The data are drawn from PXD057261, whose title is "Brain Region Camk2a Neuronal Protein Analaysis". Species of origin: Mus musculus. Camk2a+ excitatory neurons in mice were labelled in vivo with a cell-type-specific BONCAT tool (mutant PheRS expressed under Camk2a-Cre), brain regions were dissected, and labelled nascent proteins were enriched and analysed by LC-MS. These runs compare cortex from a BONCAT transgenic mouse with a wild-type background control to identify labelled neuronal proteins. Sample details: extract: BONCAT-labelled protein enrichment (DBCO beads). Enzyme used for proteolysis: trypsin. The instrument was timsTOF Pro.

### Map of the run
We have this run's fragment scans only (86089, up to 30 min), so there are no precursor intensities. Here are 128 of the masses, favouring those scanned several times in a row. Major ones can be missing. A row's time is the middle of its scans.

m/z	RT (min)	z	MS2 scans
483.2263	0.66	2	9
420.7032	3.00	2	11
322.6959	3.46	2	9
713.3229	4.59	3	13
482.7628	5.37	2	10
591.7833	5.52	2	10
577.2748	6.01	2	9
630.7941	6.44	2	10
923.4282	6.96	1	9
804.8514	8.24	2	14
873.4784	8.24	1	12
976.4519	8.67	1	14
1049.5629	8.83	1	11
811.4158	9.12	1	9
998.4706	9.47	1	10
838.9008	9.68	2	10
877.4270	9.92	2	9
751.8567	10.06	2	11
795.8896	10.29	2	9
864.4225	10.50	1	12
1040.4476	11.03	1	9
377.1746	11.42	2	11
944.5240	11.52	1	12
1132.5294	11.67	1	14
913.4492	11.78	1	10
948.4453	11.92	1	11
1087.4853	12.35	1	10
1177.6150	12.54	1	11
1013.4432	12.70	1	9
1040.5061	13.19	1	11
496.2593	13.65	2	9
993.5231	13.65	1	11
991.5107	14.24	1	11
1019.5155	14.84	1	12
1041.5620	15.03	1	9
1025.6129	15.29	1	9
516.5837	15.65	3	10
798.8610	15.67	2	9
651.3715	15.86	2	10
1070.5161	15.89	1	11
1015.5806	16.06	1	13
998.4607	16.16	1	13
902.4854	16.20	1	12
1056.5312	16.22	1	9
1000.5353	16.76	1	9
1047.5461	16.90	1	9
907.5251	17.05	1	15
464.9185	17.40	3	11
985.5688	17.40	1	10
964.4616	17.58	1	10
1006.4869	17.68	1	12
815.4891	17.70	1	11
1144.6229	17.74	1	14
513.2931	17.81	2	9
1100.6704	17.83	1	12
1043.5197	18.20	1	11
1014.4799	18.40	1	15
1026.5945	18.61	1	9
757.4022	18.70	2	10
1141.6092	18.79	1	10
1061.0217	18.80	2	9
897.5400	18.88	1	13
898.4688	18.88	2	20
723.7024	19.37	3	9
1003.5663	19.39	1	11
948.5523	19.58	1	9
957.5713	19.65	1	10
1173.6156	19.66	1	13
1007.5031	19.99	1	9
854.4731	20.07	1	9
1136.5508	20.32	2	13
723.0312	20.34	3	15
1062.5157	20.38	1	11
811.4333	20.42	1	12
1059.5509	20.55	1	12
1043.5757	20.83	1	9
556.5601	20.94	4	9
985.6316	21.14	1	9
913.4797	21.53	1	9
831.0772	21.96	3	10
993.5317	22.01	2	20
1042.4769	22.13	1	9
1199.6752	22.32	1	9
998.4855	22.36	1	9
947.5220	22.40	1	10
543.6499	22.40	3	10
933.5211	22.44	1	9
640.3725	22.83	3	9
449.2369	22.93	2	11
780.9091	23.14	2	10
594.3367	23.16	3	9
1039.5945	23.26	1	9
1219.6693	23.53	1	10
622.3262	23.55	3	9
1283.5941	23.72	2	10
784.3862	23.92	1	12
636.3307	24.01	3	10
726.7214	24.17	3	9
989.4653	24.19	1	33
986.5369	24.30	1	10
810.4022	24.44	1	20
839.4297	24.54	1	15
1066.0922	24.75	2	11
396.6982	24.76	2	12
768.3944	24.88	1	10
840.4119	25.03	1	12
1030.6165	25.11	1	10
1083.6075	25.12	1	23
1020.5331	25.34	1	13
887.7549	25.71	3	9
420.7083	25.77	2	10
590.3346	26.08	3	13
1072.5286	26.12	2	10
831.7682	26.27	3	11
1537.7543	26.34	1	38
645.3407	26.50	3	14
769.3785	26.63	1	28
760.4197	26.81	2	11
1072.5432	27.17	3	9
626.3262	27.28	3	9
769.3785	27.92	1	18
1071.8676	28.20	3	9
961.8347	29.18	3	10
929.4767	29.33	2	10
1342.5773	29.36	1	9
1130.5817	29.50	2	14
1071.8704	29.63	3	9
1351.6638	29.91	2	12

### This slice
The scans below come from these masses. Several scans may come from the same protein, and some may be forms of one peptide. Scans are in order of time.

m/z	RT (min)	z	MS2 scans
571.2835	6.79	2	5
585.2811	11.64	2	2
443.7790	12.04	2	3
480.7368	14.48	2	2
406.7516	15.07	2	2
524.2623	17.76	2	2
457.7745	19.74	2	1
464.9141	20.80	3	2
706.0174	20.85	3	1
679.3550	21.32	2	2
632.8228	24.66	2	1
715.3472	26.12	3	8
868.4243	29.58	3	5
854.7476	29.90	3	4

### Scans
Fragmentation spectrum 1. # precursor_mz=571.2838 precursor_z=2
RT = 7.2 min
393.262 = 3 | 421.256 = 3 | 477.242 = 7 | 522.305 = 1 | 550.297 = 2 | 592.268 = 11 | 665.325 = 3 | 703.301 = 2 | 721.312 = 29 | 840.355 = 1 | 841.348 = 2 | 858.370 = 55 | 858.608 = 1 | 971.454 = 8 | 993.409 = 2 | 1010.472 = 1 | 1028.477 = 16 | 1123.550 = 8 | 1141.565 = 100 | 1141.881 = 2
Ions assigned:
y4 477.242
y5 592.268
y6 721.312
y7 858.370
y8 971.454
y9 1028.477
b4 421.256
b5 550.297
b6 665.325
y6-H2O 703.301
y7-H2O 840.355
y7-NH3 841.348
y9-H2O 1010.472
a4 393.262
a5 522.305
prec 1141.565
Proposed sequence: LGIHEDSTNR, probability 0.99
Protein: Heat shock protein HSP 90-beta (Hsp90ab1, P11499)

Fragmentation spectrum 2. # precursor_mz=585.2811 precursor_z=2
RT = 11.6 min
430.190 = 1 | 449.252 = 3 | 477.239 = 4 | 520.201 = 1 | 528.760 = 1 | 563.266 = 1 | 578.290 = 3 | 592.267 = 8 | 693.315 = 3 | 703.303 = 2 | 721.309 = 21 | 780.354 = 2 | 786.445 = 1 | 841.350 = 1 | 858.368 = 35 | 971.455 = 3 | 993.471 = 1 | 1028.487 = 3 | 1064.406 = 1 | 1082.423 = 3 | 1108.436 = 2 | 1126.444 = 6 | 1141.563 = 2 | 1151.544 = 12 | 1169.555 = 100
Against scan 1, this peptide measures about 27.99 Da heavier. Shared peaks include that scan's y4, y5, y6, y7, y8 and y9. Shifted by that mass: scan 1's b4 to 449.252, b5 to 578.290, b6 to 693.315.
Ions assigned:
y4 477.239
y5 592.267
y6 721.309
y7 858.368
y8 971.455
y9 1028.487
b4 449.252
b5 578.290
b6 693.315
b7 780.354
y6-H2O 703.303
y7-NH3 841.350
prec 1169.555
Proposed sequence: [+27.9949]-LGIHEDSTNR, probability 0.85; other, probability 0.15
Protein: Heat shock protein HSP 90-beta (Hsp90ab1, P11499)

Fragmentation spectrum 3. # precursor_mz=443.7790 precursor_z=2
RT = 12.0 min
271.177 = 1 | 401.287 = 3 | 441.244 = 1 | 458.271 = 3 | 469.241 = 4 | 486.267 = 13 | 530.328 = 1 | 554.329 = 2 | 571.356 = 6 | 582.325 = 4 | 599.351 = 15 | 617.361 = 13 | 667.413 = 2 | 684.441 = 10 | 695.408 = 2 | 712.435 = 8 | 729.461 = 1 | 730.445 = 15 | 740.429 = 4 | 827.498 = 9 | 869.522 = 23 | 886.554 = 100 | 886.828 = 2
Ions assigned:
y3 401.287
y4 530.328
y5 617.361
y6 730.445
b4 486.267
b5 599.351
b6 712.435
y2-NH3 271.177
b4-NH3 469.241
b5-NH3 582.325
b6-NH3 695.408
a4 458.271
a5 571.356
a6 684.441
Proposed sequence: RLSELLR, probability 0.99
Protein: Heat shock protein HSP 90-beta (Hsp90ab1, P11499) (or a close relative)

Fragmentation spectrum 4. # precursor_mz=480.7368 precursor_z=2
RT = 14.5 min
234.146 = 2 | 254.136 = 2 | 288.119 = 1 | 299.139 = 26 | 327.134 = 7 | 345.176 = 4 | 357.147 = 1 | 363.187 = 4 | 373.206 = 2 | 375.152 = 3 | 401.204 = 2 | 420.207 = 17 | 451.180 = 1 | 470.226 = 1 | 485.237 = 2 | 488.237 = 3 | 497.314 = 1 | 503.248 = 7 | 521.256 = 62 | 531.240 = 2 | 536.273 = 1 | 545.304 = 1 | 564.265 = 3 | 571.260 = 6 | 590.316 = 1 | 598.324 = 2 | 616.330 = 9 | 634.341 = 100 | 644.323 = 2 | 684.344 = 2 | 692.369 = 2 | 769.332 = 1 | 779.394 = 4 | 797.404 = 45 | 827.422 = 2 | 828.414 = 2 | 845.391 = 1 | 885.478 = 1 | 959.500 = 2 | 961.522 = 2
Ions assigned:
y2 234.146
y3 363.187
y4 420.207
y5 521.256
y6 634.341
y7 797.404
b2 327.134
y3-H2O 345.176
y5-H2O 503.248
y6-H2O 616.330
y7-H2O 779.394
a2 299.139
int. TGE 288.119
int. TGES 375.152
int. ITGE 401.204
Proposed sequence: YYITGESK, probability 0.99
Protein: Heat shock protein HSP 90-beta (Hsp90ab1, P11499)

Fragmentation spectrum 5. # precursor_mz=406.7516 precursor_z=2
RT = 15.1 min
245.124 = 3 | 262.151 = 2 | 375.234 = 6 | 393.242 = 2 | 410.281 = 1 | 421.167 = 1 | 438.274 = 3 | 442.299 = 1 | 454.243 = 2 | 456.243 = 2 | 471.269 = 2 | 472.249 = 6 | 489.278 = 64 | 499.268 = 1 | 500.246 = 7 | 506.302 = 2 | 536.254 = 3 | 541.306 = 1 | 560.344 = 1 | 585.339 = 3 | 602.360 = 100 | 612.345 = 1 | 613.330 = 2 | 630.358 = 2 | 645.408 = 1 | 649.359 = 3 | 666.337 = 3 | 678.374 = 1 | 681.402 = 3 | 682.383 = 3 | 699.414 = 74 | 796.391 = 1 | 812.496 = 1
Ions assigned:
y2 262.151
y3 375.234
y4 489.278
y5 602.360
y6 699.414
b4 438.274
y2-NH3 245.124
y4-H2O 471.269
y4-NH3 472.249
y5-NH3 585.339
y6-H2O 681.402
y6-NH3 682.383
prec 812.496
Proposed sequence: LPLNISR, probability 0.85; IPLNLSR, probability 0.10
Leucine and isoleucine cannot be told apart here.
Protein: Heat shock protein HSP 90-beta (Hsp90ab1, P11499) (or a close relative)

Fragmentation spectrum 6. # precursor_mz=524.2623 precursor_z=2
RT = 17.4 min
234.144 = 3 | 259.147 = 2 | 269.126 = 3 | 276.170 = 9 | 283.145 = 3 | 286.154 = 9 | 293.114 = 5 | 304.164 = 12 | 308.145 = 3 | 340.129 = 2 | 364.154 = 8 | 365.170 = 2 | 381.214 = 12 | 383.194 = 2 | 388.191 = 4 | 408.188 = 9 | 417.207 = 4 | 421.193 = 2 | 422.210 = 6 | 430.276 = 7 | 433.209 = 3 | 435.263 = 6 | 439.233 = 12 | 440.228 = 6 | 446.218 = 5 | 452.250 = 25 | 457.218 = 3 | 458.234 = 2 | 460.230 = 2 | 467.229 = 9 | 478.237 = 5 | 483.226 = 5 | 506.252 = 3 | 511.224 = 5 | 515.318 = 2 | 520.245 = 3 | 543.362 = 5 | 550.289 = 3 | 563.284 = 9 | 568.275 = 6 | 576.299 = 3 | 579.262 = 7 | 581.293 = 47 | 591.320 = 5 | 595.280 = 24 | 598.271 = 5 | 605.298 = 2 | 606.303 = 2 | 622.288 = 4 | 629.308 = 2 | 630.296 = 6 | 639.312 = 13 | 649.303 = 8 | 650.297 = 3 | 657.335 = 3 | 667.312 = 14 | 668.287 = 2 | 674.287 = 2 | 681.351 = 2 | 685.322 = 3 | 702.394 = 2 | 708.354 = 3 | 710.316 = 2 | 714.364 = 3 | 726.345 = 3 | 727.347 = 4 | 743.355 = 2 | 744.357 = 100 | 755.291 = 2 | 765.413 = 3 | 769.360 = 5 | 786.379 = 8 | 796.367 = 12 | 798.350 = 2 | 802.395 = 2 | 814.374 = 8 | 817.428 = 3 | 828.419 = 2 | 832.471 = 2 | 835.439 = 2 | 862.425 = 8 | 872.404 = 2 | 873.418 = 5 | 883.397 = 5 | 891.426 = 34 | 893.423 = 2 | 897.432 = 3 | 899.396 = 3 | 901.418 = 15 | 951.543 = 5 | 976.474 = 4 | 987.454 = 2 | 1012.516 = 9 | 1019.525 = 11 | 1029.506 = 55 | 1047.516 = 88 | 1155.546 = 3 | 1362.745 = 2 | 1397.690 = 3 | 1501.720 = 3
Ions assigned:
y2 234.144
y3 381.214
y4 452.250
y5 581.293
y6 744.357
y7 891.426
y7++ 446.218
b2 304.164
b3 467.229
b5 667.312
b6 814.374
b7 901.418
y5-H2O 563.284
y6-H2O 726.345
y7-H2O 873.418
b2-H2O 286.154
b5-H2O 649.303
b6-H2O 796.367
b7-H2O 883.397
a2 276.170
a3 439.233
a5 639.312
a6 786.379
prec 1047.516
int. YE 293.114
Proposed sequence: [+27.9949]-KFYEAFSK, probability 0.85; other, probability 0.15
Protein: Heat shock protein HSP 90-beta (Hsp90ab1, P11499)

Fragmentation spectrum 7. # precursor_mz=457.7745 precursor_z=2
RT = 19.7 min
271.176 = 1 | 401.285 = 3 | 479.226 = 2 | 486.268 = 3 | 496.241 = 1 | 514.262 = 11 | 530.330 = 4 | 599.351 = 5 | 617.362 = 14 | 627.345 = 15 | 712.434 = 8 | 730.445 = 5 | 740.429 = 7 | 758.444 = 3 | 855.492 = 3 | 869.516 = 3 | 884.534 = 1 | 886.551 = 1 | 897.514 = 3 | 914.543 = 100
Relative to scan 3, this peptide measures about 27.99 Da heavier. Shared peaks include scan 3's y3, y4, y5 and y6. Moved by the same mass: that scan's b4 to 514.262, b5 to 627.345, b6 to 740.429.
Ions assigned:
y3 401.285
y4 530.330
y5 617.362
y6 730.445
b4 514.262
b5 627.345
b6 740.429
y2-NH3 271.176
y5-H2O 599.351
y6-H2O 712.434
a4 486.268
prec 914.543
Proposed sequence: [+27.9949]-RLSELLR, probability 0.85; other, probability 0.15
Protein: Heat shock protein HSP 90-beta (Hsp90ab1, P11499) (or a close relative)

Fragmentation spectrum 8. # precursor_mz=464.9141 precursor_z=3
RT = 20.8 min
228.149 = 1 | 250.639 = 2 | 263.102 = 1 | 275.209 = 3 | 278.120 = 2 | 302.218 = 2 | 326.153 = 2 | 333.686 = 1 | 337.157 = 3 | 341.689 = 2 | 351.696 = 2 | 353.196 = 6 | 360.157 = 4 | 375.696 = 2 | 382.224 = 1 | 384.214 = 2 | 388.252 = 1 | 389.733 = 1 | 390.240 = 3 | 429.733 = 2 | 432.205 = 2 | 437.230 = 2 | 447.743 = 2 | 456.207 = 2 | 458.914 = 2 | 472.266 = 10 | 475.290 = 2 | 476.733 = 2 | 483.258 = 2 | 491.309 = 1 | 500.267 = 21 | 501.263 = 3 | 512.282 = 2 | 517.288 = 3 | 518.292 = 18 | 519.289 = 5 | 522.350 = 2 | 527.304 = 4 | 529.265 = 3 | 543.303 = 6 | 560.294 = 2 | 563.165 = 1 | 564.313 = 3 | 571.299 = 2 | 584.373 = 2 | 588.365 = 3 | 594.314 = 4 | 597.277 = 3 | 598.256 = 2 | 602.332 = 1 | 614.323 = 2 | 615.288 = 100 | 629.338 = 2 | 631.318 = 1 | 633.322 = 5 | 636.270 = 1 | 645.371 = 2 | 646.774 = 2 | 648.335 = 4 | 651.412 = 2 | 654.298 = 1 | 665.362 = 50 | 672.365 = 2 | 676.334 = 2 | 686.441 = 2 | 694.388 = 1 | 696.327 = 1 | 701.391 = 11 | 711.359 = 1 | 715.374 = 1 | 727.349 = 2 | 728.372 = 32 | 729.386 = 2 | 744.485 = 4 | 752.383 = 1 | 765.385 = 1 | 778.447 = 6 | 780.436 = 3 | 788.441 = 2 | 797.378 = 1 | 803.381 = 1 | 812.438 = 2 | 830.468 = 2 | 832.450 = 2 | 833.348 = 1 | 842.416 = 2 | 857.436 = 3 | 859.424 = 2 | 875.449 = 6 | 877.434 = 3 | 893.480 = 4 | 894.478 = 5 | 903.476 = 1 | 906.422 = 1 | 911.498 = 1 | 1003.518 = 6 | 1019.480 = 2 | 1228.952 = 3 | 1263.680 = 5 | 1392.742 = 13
Ions assigned:
y2 275.209
y4 518.292
y5 665.362
y6 778.447
y6++ 389.733
y7 893.480
b3 353.196
b4 500.267
b4++ 250.639
b5 615.288
b6 728.372
b7 875.449
y4-NH3 501.263
y5-NH3 648.335
y9-H2O++ 560.294
b5-H2O 597.277
b5-NH3 598.256
b6-NH3 711.359
b7-H2O 857.436
a2 228.149
a4 472.266
prec-H2O+++ 458.914
prec 1392.742
int. FD 263.102
int. PFD 360.157
Proposed sequence: [+27.9949]-RAPFDLFENKK, probability 0.70; other, probability 0.30
Protein: Heat shock protein HSP 90-beta (Hsp90ab1, P11499), if the peptide is right

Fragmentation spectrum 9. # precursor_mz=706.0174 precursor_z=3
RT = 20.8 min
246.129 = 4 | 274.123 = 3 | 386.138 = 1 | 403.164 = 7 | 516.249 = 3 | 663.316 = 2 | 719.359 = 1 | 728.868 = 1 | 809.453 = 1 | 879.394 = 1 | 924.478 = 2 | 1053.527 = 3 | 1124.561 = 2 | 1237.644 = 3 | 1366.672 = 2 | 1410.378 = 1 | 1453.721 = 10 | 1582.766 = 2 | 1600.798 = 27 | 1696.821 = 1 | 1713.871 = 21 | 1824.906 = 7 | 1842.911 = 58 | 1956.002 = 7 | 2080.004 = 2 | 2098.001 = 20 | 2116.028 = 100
Ions assigned:
y6 809.453
y7 924.478
y8 1053.527
y9 1124.561
y10 1237.644
y11 1366.672
y12 1453.721
y13 1600.798
y14 1713.871
y15 1842.911
y16 1956.002
b2 274.123
b3 403.164
b4 516.249
b5 663.316
b7 879.394
y13-H2O 1582.766
y15-H2O 1824.906
a2 246.129
prec 2116.028
Proposed sequence: C[+57.0215]LELFSELAEDKENYKK, probability 0.99
Protein: Heat shock protein HSP 90-beta (Hsp90ab1, P11499)

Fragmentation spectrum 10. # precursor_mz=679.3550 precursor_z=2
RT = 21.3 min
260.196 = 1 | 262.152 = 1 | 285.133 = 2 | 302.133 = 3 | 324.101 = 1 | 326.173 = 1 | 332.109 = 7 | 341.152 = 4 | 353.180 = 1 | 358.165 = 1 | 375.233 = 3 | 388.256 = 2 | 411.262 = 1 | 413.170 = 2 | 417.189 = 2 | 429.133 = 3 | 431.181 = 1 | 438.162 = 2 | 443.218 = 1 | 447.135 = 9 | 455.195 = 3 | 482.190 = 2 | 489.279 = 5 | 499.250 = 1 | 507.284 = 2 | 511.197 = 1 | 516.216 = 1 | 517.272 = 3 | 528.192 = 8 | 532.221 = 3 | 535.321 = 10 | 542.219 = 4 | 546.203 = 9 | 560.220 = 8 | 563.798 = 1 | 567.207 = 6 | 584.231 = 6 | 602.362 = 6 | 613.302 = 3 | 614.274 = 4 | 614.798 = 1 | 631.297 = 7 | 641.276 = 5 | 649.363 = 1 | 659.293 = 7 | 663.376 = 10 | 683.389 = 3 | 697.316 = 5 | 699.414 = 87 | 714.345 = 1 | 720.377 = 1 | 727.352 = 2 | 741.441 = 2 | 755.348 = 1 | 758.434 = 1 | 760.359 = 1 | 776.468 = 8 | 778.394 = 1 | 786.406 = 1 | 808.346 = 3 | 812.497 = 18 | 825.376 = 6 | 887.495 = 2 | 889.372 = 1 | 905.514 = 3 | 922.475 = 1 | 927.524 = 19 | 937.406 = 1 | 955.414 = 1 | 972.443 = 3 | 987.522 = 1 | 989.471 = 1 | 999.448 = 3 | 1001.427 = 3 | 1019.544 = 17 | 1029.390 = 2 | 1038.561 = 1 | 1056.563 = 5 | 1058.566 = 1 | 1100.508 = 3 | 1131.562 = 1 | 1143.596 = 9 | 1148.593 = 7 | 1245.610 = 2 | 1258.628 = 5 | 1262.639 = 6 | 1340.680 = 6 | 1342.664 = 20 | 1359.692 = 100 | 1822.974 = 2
Against scan 5, the neutral mass is about 545.21 Da heavier. Shared peaks include that scan's y2, y3, y4, y5 and y6.
Ions assigned:
y2 262.152
y3 375.233
y4 489.279
y5 602.362
y6 699.414
y7 812.497
y8 927.524
y9 1056.563
y10 1143.596
y11 1258.628
b3 302.133
b4 431.181
b5 546.203
b6 659.293
y9-H2O 1038.561
y10-NH3++ 563.798
b4-H2O 413.170
b5-H2O 528.192
b6-H2O 641.276
a6 631.297
int. DLP 326.173
int. DSE 332.109
int. DSED 447.135
Proposed sequence: VDSEDLPLNISR, probability 0.85; VDSEDIPLNLSR, probability 0.10
Leucine and isoleucine cannot be told apart here.
Protein: Heat shock protein HSP 90-beta (Hsp90ab1, P11499) (or a close relative)

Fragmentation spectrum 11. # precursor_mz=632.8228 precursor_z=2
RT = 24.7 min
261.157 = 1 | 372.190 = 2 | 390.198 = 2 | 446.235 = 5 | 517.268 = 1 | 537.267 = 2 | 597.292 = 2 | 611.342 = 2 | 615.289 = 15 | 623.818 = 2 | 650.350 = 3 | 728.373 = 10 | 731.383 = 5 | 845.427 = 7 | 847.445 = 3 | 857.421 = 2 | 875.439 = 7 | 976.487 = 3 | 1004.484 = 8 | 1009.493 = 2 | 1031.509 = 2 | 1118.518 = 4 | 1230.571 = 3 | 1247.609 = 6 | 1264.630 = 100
Ions assigned:
y2 261.157
y3 390.198
y4 537.267
y5 650.350
y8 1009.493
b5 615.289
b6 728.373
b7 875.439
b8 1004.484
b9 1118.518
y3-H2O 372.190
a7 847.445
a8 976.487
prec-H2O++ 623.818
prec 1264.630
Proposed sequence: [+27.9949]-RAPFDLFENK, probability 0.80; other, probability 0.20
Protein: Heat shock protein HSP 90-beta (Hsp90ab1, P11499), if the peptide is right

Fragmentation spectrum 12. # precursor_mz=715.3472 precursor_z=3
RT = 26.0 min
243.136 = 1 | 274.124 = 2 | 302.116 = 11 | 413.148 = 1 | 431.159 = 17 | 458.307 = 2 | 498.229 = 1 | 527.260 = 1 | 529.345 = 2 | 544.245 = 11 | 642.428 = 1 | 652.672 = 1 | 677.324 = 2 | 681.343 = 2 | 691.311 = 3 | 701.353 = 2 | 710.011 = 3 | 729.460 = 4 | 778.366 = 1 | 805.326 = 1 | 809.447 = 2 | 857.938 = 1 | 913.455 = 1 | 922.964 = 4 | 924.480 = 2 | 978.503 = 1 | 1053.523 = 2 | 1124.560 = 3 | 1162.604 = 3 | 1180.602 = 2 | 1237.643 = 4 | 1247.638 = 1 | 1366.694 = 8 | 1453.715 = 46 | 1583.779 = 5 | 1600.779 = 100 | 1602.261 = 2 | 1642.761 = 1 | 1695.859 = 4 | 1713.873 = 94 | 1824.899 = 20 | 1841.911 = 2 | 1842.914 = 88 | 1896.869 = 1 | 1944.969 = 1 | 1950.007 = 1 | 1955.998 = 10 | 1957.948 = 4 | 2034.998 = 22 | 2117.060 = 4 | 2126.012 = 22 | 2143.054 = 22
Compared with scan 9, the neutral mass is about 27.99 Da heavier. Recurring here: that scan's y9, y10, y11, y12, y13, y14, y15 and y16. Moved by the same mass: that scan's b2 to 302.116, b3 to 431.159, b4 to 544.245, b5 to 691.311.
Ions assigned:
y6 809.447
y7 924.480
y8 1053.523
y8++ 527.260
y9 1124.560
y10 1237.643
y11 1366.694
y12 1453.715
y13 1600.779
y14 1713.873
y15 1842.914
y16 1955.998
y16++ 978.503
y16+++ 652.672
b2 302.116
b3 431.159
b4 544.245
b5 691.311
y13-NH3 1583.779
y14-H2O 1695.859
y15-H2O 1824.899
y15-NH3++ 913.455
b3-H2O 413.148
a2 274.124
int. LE 243.136
Proposed sequence: [+27.9949]-C[+57.0215]LELFSELAEDKENYKK, probability 0.90
Protein: Heat shock protein HSP 90-beta (Hsp90ab1, P11499)

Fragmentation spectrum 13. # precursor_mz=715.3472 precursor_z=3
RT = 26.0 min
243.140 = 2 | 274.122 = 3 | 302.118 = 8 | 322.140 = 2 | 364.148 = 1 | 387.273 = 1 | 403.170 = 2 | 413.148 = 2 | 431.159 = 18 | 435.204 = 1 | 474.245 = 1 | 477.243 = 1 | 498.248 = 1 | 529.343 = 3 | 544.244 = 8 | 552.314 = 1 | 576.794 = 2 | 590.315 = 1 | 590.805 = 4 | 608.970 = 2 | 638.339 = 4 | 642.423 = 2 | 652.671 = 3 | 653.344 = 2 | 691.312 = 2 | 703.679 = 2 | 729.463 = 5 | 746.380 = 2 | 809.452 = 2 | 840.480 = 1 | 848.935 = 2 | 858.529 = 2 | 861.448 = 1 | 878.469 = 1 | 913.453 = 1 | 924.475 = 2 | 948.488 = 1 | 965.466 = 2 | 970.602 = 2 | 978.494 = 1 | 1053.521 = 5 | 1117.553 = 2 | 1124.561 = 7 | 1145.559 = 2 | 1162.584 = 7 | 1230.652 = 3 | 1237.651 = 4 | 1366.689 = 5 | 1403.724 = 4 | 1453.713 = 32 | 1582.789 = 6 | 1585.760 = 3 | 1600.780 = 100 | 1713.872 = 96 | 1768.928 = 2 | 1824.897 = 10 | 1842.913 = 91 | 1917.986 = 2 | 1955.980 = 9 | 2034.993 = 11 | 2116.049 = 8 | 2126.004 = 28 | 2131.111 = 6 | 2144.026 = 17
Same precursor as scan 12 and at about the same time. The peaks in common include that scan's y11, y12, y13, y14, y15, y16, y16++ and y16+++.
Ions assigned:
y4 552.314
y6 809.452
y7 924.475
y8 1053.521
y9 1124.561
y10 1237.651
y11 1366.689
y12 1453.713
y13 1600.780
y14 1713.872
y15 1842.913
y16 1955.980
y16++ 978.494
y16+++ 652.671
b2 302.118
b3 431.159
b4 544.244
b5 691.312
y13-H2O 1582.789
y14-NH3++ 848.935
y15-H2O 1824.897
y15-NH3++ 913.453
b3-H2O 413.148
a2 274.122
a3 403.170
prec 2144.026
int. FSE 364.148
Proposed sequence: [+27.9949]-C[+57.0215]LELFSELAEDKENYKK, probability 0.90
Protein: Heat shock protein HSP 90-beta (Hsp90ab1, P11499)

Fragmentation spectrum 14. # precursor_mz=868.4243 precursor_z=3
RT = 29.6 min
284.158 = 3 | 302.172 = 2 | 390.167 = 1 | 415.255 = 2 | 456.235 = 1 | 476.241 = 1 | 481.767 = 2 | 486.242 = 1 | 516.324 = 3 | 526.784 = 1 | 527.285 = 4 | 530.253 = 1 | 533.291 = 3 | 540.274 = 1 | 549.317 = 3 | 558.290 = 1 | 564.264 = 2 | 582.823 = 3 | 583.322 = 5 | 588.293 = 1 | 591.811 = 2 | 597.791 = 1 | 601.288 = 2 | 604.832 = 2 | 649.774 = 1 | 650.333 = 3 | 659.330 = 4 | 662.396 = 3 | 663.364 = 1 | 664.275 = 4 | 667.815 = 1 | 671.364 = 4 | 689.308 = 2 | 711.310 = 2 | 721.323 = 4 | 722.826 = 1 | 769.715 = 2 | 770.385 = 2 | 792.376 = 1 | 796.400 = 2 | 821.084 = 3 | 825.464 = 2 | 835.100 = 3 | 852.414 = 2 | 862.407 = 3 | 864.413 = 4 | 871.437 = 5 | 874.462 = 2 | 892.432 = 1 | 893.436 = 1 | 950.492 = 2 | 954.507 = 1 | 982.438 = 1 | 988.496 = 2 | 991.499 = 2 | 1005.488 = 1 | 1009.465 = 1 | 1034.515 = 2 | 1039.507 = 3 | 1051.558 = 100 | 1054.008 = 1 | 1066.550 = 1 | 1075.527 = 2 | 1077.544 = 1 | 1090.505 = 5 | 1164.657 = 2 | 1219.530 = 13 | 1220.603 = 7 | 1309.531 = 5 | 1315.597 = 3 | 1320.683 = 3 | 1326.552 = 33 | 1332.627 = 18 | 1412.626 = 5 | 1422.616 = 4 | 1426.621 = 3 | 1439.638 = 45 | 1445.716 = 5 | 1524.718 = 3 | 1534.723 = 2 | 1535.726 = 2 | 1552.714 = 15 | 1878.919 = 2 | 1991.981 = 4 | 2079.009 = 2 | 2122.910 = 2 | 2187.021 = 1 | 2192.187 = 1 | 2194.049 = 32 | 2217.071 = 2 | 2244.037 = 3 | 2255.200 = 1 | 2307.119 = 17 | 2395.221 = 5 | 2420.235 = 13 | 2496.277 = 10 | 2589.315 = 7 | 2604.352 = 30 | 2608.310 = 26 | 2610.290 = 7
Ions assigned:
y4 549.317
y5 662.396
y6 825.464
y7 954.507
y8 1051.558
y9 1164.657
y9++ 582.823
b4 516.324
b5 663.364
b10 1326.552
b11 1439.638
b12 1552.714
y8-NH3 1034.515
b10-NH3 1309.531
b11-NH3 1422.616
b11-H2O++ 711.310
b12-H2O 1534.723
a12 1524.718
prec-H2O+++ 862.407
int. PEY 390.167
b12-H2O M+1 1535.726
Proposed sequence: RVFIM[+15.9949]DSC[+57.0215]DE[+57.0215]LIPEYLNFIR, probability 0.30; RVFIM[+15.9949]D[+57.0215]SC[+57.0215]DELIPEYLNFIR, probability 0.05; other, probability 0.65
Same sequence; the site is what is uncertain.
Protein: Heat shock protein HSP 90-beta (Hsp90ab1, P11499), if the peptide is right

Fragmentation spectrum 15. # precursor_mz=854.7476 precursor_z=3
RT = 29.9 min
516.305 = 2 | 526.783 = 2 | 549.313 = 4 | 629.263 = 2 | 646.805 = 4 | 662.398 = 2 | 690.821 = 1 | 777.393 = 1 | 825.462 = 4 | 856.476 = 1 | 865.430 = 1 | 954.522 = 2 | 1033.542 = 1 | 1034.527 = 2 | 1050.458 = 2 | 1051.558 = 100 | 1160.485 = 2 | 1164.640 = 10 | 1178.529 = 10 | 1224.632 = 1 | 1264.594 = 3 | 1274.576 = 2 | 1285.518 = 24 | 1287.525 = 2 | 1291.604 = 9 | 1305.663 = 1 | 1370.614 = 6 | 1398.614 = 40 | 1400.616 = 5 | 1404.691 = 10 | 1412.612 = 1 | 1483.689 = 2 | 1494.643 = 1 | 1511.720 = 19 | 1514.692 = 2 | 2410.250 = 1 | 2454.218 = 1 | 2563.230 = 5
Ions assigned:
y4 549.313
y5 662.398
y6 825.462
y8 1051.558
y9 1164.640
b10 1285.518
b11 1398.614
y8-H2O 1033.542
y8-NH3 1034.527
a11 1370.614
Proposed sequence: RVFIM[+31.9898]DSC[+57.0215]DELIPEYLNFIR, probability 0.35; other, probability 0.65
Protein: Heat shock protein HSP 90-beta (Hsp90ab1, P11499), if the peptide is right

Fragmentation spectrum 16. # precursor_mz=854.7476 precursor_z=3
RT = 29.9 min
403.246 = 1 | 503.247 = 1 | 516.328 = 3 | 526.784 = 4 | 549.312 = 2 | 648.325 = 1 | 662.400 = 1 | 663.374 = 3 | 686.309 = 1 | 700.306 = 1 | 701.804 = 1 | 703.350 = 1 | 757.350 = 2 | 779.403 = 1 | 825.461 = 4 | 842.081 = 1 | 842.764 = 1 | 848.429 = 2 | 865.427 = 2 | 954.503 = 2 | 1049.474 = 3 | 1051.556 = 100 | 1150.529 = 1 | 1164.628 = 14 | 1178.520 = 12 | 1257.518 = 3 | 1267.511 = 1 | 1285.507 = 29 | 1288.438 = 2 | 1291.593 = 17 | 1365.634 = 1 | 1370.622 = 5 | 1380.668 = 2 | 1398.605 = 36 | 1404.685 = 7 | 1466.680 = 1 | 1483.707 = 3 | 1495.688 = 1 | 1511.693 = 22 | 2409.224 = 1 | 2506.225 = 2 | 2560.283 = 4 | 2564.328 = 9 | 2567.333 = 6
Ions assigned:
y4 549.312
y5 662.400
y6 825.461
y7 954.503
y8 1051.556
y9 1164.628
b3 403.246
b4 516.328
b10 1285.507
b11 1398.605
b12 1511.693
b10-H2O 1267.511
a10 1257.518
int. IPEY 503.247
Proposed sequence: RVFIM[+31.9898]DSC[+57.0215]DELIPEYLNFIR, probability 0.40; other, probability 0.60
Protein: Heat shock protein HSP 90-beta (Hsp90ab1, P11499), if the peptide is right

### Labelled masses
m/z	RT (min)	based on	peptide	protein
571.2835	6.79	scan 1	LGIHEDSTNR	Hsp90ab1
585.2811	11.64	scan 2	[+27.9949]-LGIHEDSTNR	Hsp90ab1
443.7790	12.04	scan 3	RLSELLR	Hsp90ab1 (or a close relative)
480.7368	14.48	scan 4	YYITGESK	Hsp90ab1
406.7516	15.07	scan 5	LPLNISR	Hsp90ab1 (or a close relative)
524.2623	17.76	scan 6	[+27.9949]-KFYEAFSK	Hsp90ab1
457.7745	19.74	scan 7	[+27.9949]-RLSELLR	Hsp90ab1 (or a close relative)
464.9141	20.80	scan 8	[+27.9949]-RAPFDLFENKK (uncertain)	Hsp90ab1, if the peptide is right
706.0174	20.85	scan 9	C[+57.0215]LELFSELAEDKENYKK	Hsp90ab1
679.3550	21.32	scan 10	VDSEDLPLNISR	Hsp90ab1 (or a close relative)
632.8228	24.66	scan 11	[+27.9949]-RAPFDLFENK (uncertain)	Hsp90ab1, if the peptide is right
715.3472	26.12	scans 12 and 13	[+27.9949]-C[+57.0215]LELFSELAEDKENYKK	Hsp90ab1
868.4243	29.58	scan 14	RVFIM[+15.9949]DSC[+57.0215]DE[+57.0215]LIPEYLNFIR (only a guess)	Hsp90ab1, if the peptide is right
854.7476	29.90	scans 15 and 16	RVFIM[+31.9898]DSC[+57.0215]DELIPEYLNFIR (only a guess)	Hsp90ab1, if the peptide is right

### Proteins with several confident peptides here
- Scans 1, 2, 3, 4, 5, 6, 7, 9, 10, 12 and 13: 7 peptides of Heat shock protein HSP 90-beta (Hsp90ab1, P11499). These scans cover residues 381-392, 412-435, 439-448, 450-456 and 484-491 of its 724 residues. 3 of the peptides could also come from a close relative. Scans 8, 11, 14, 15 and 16 may belong here too.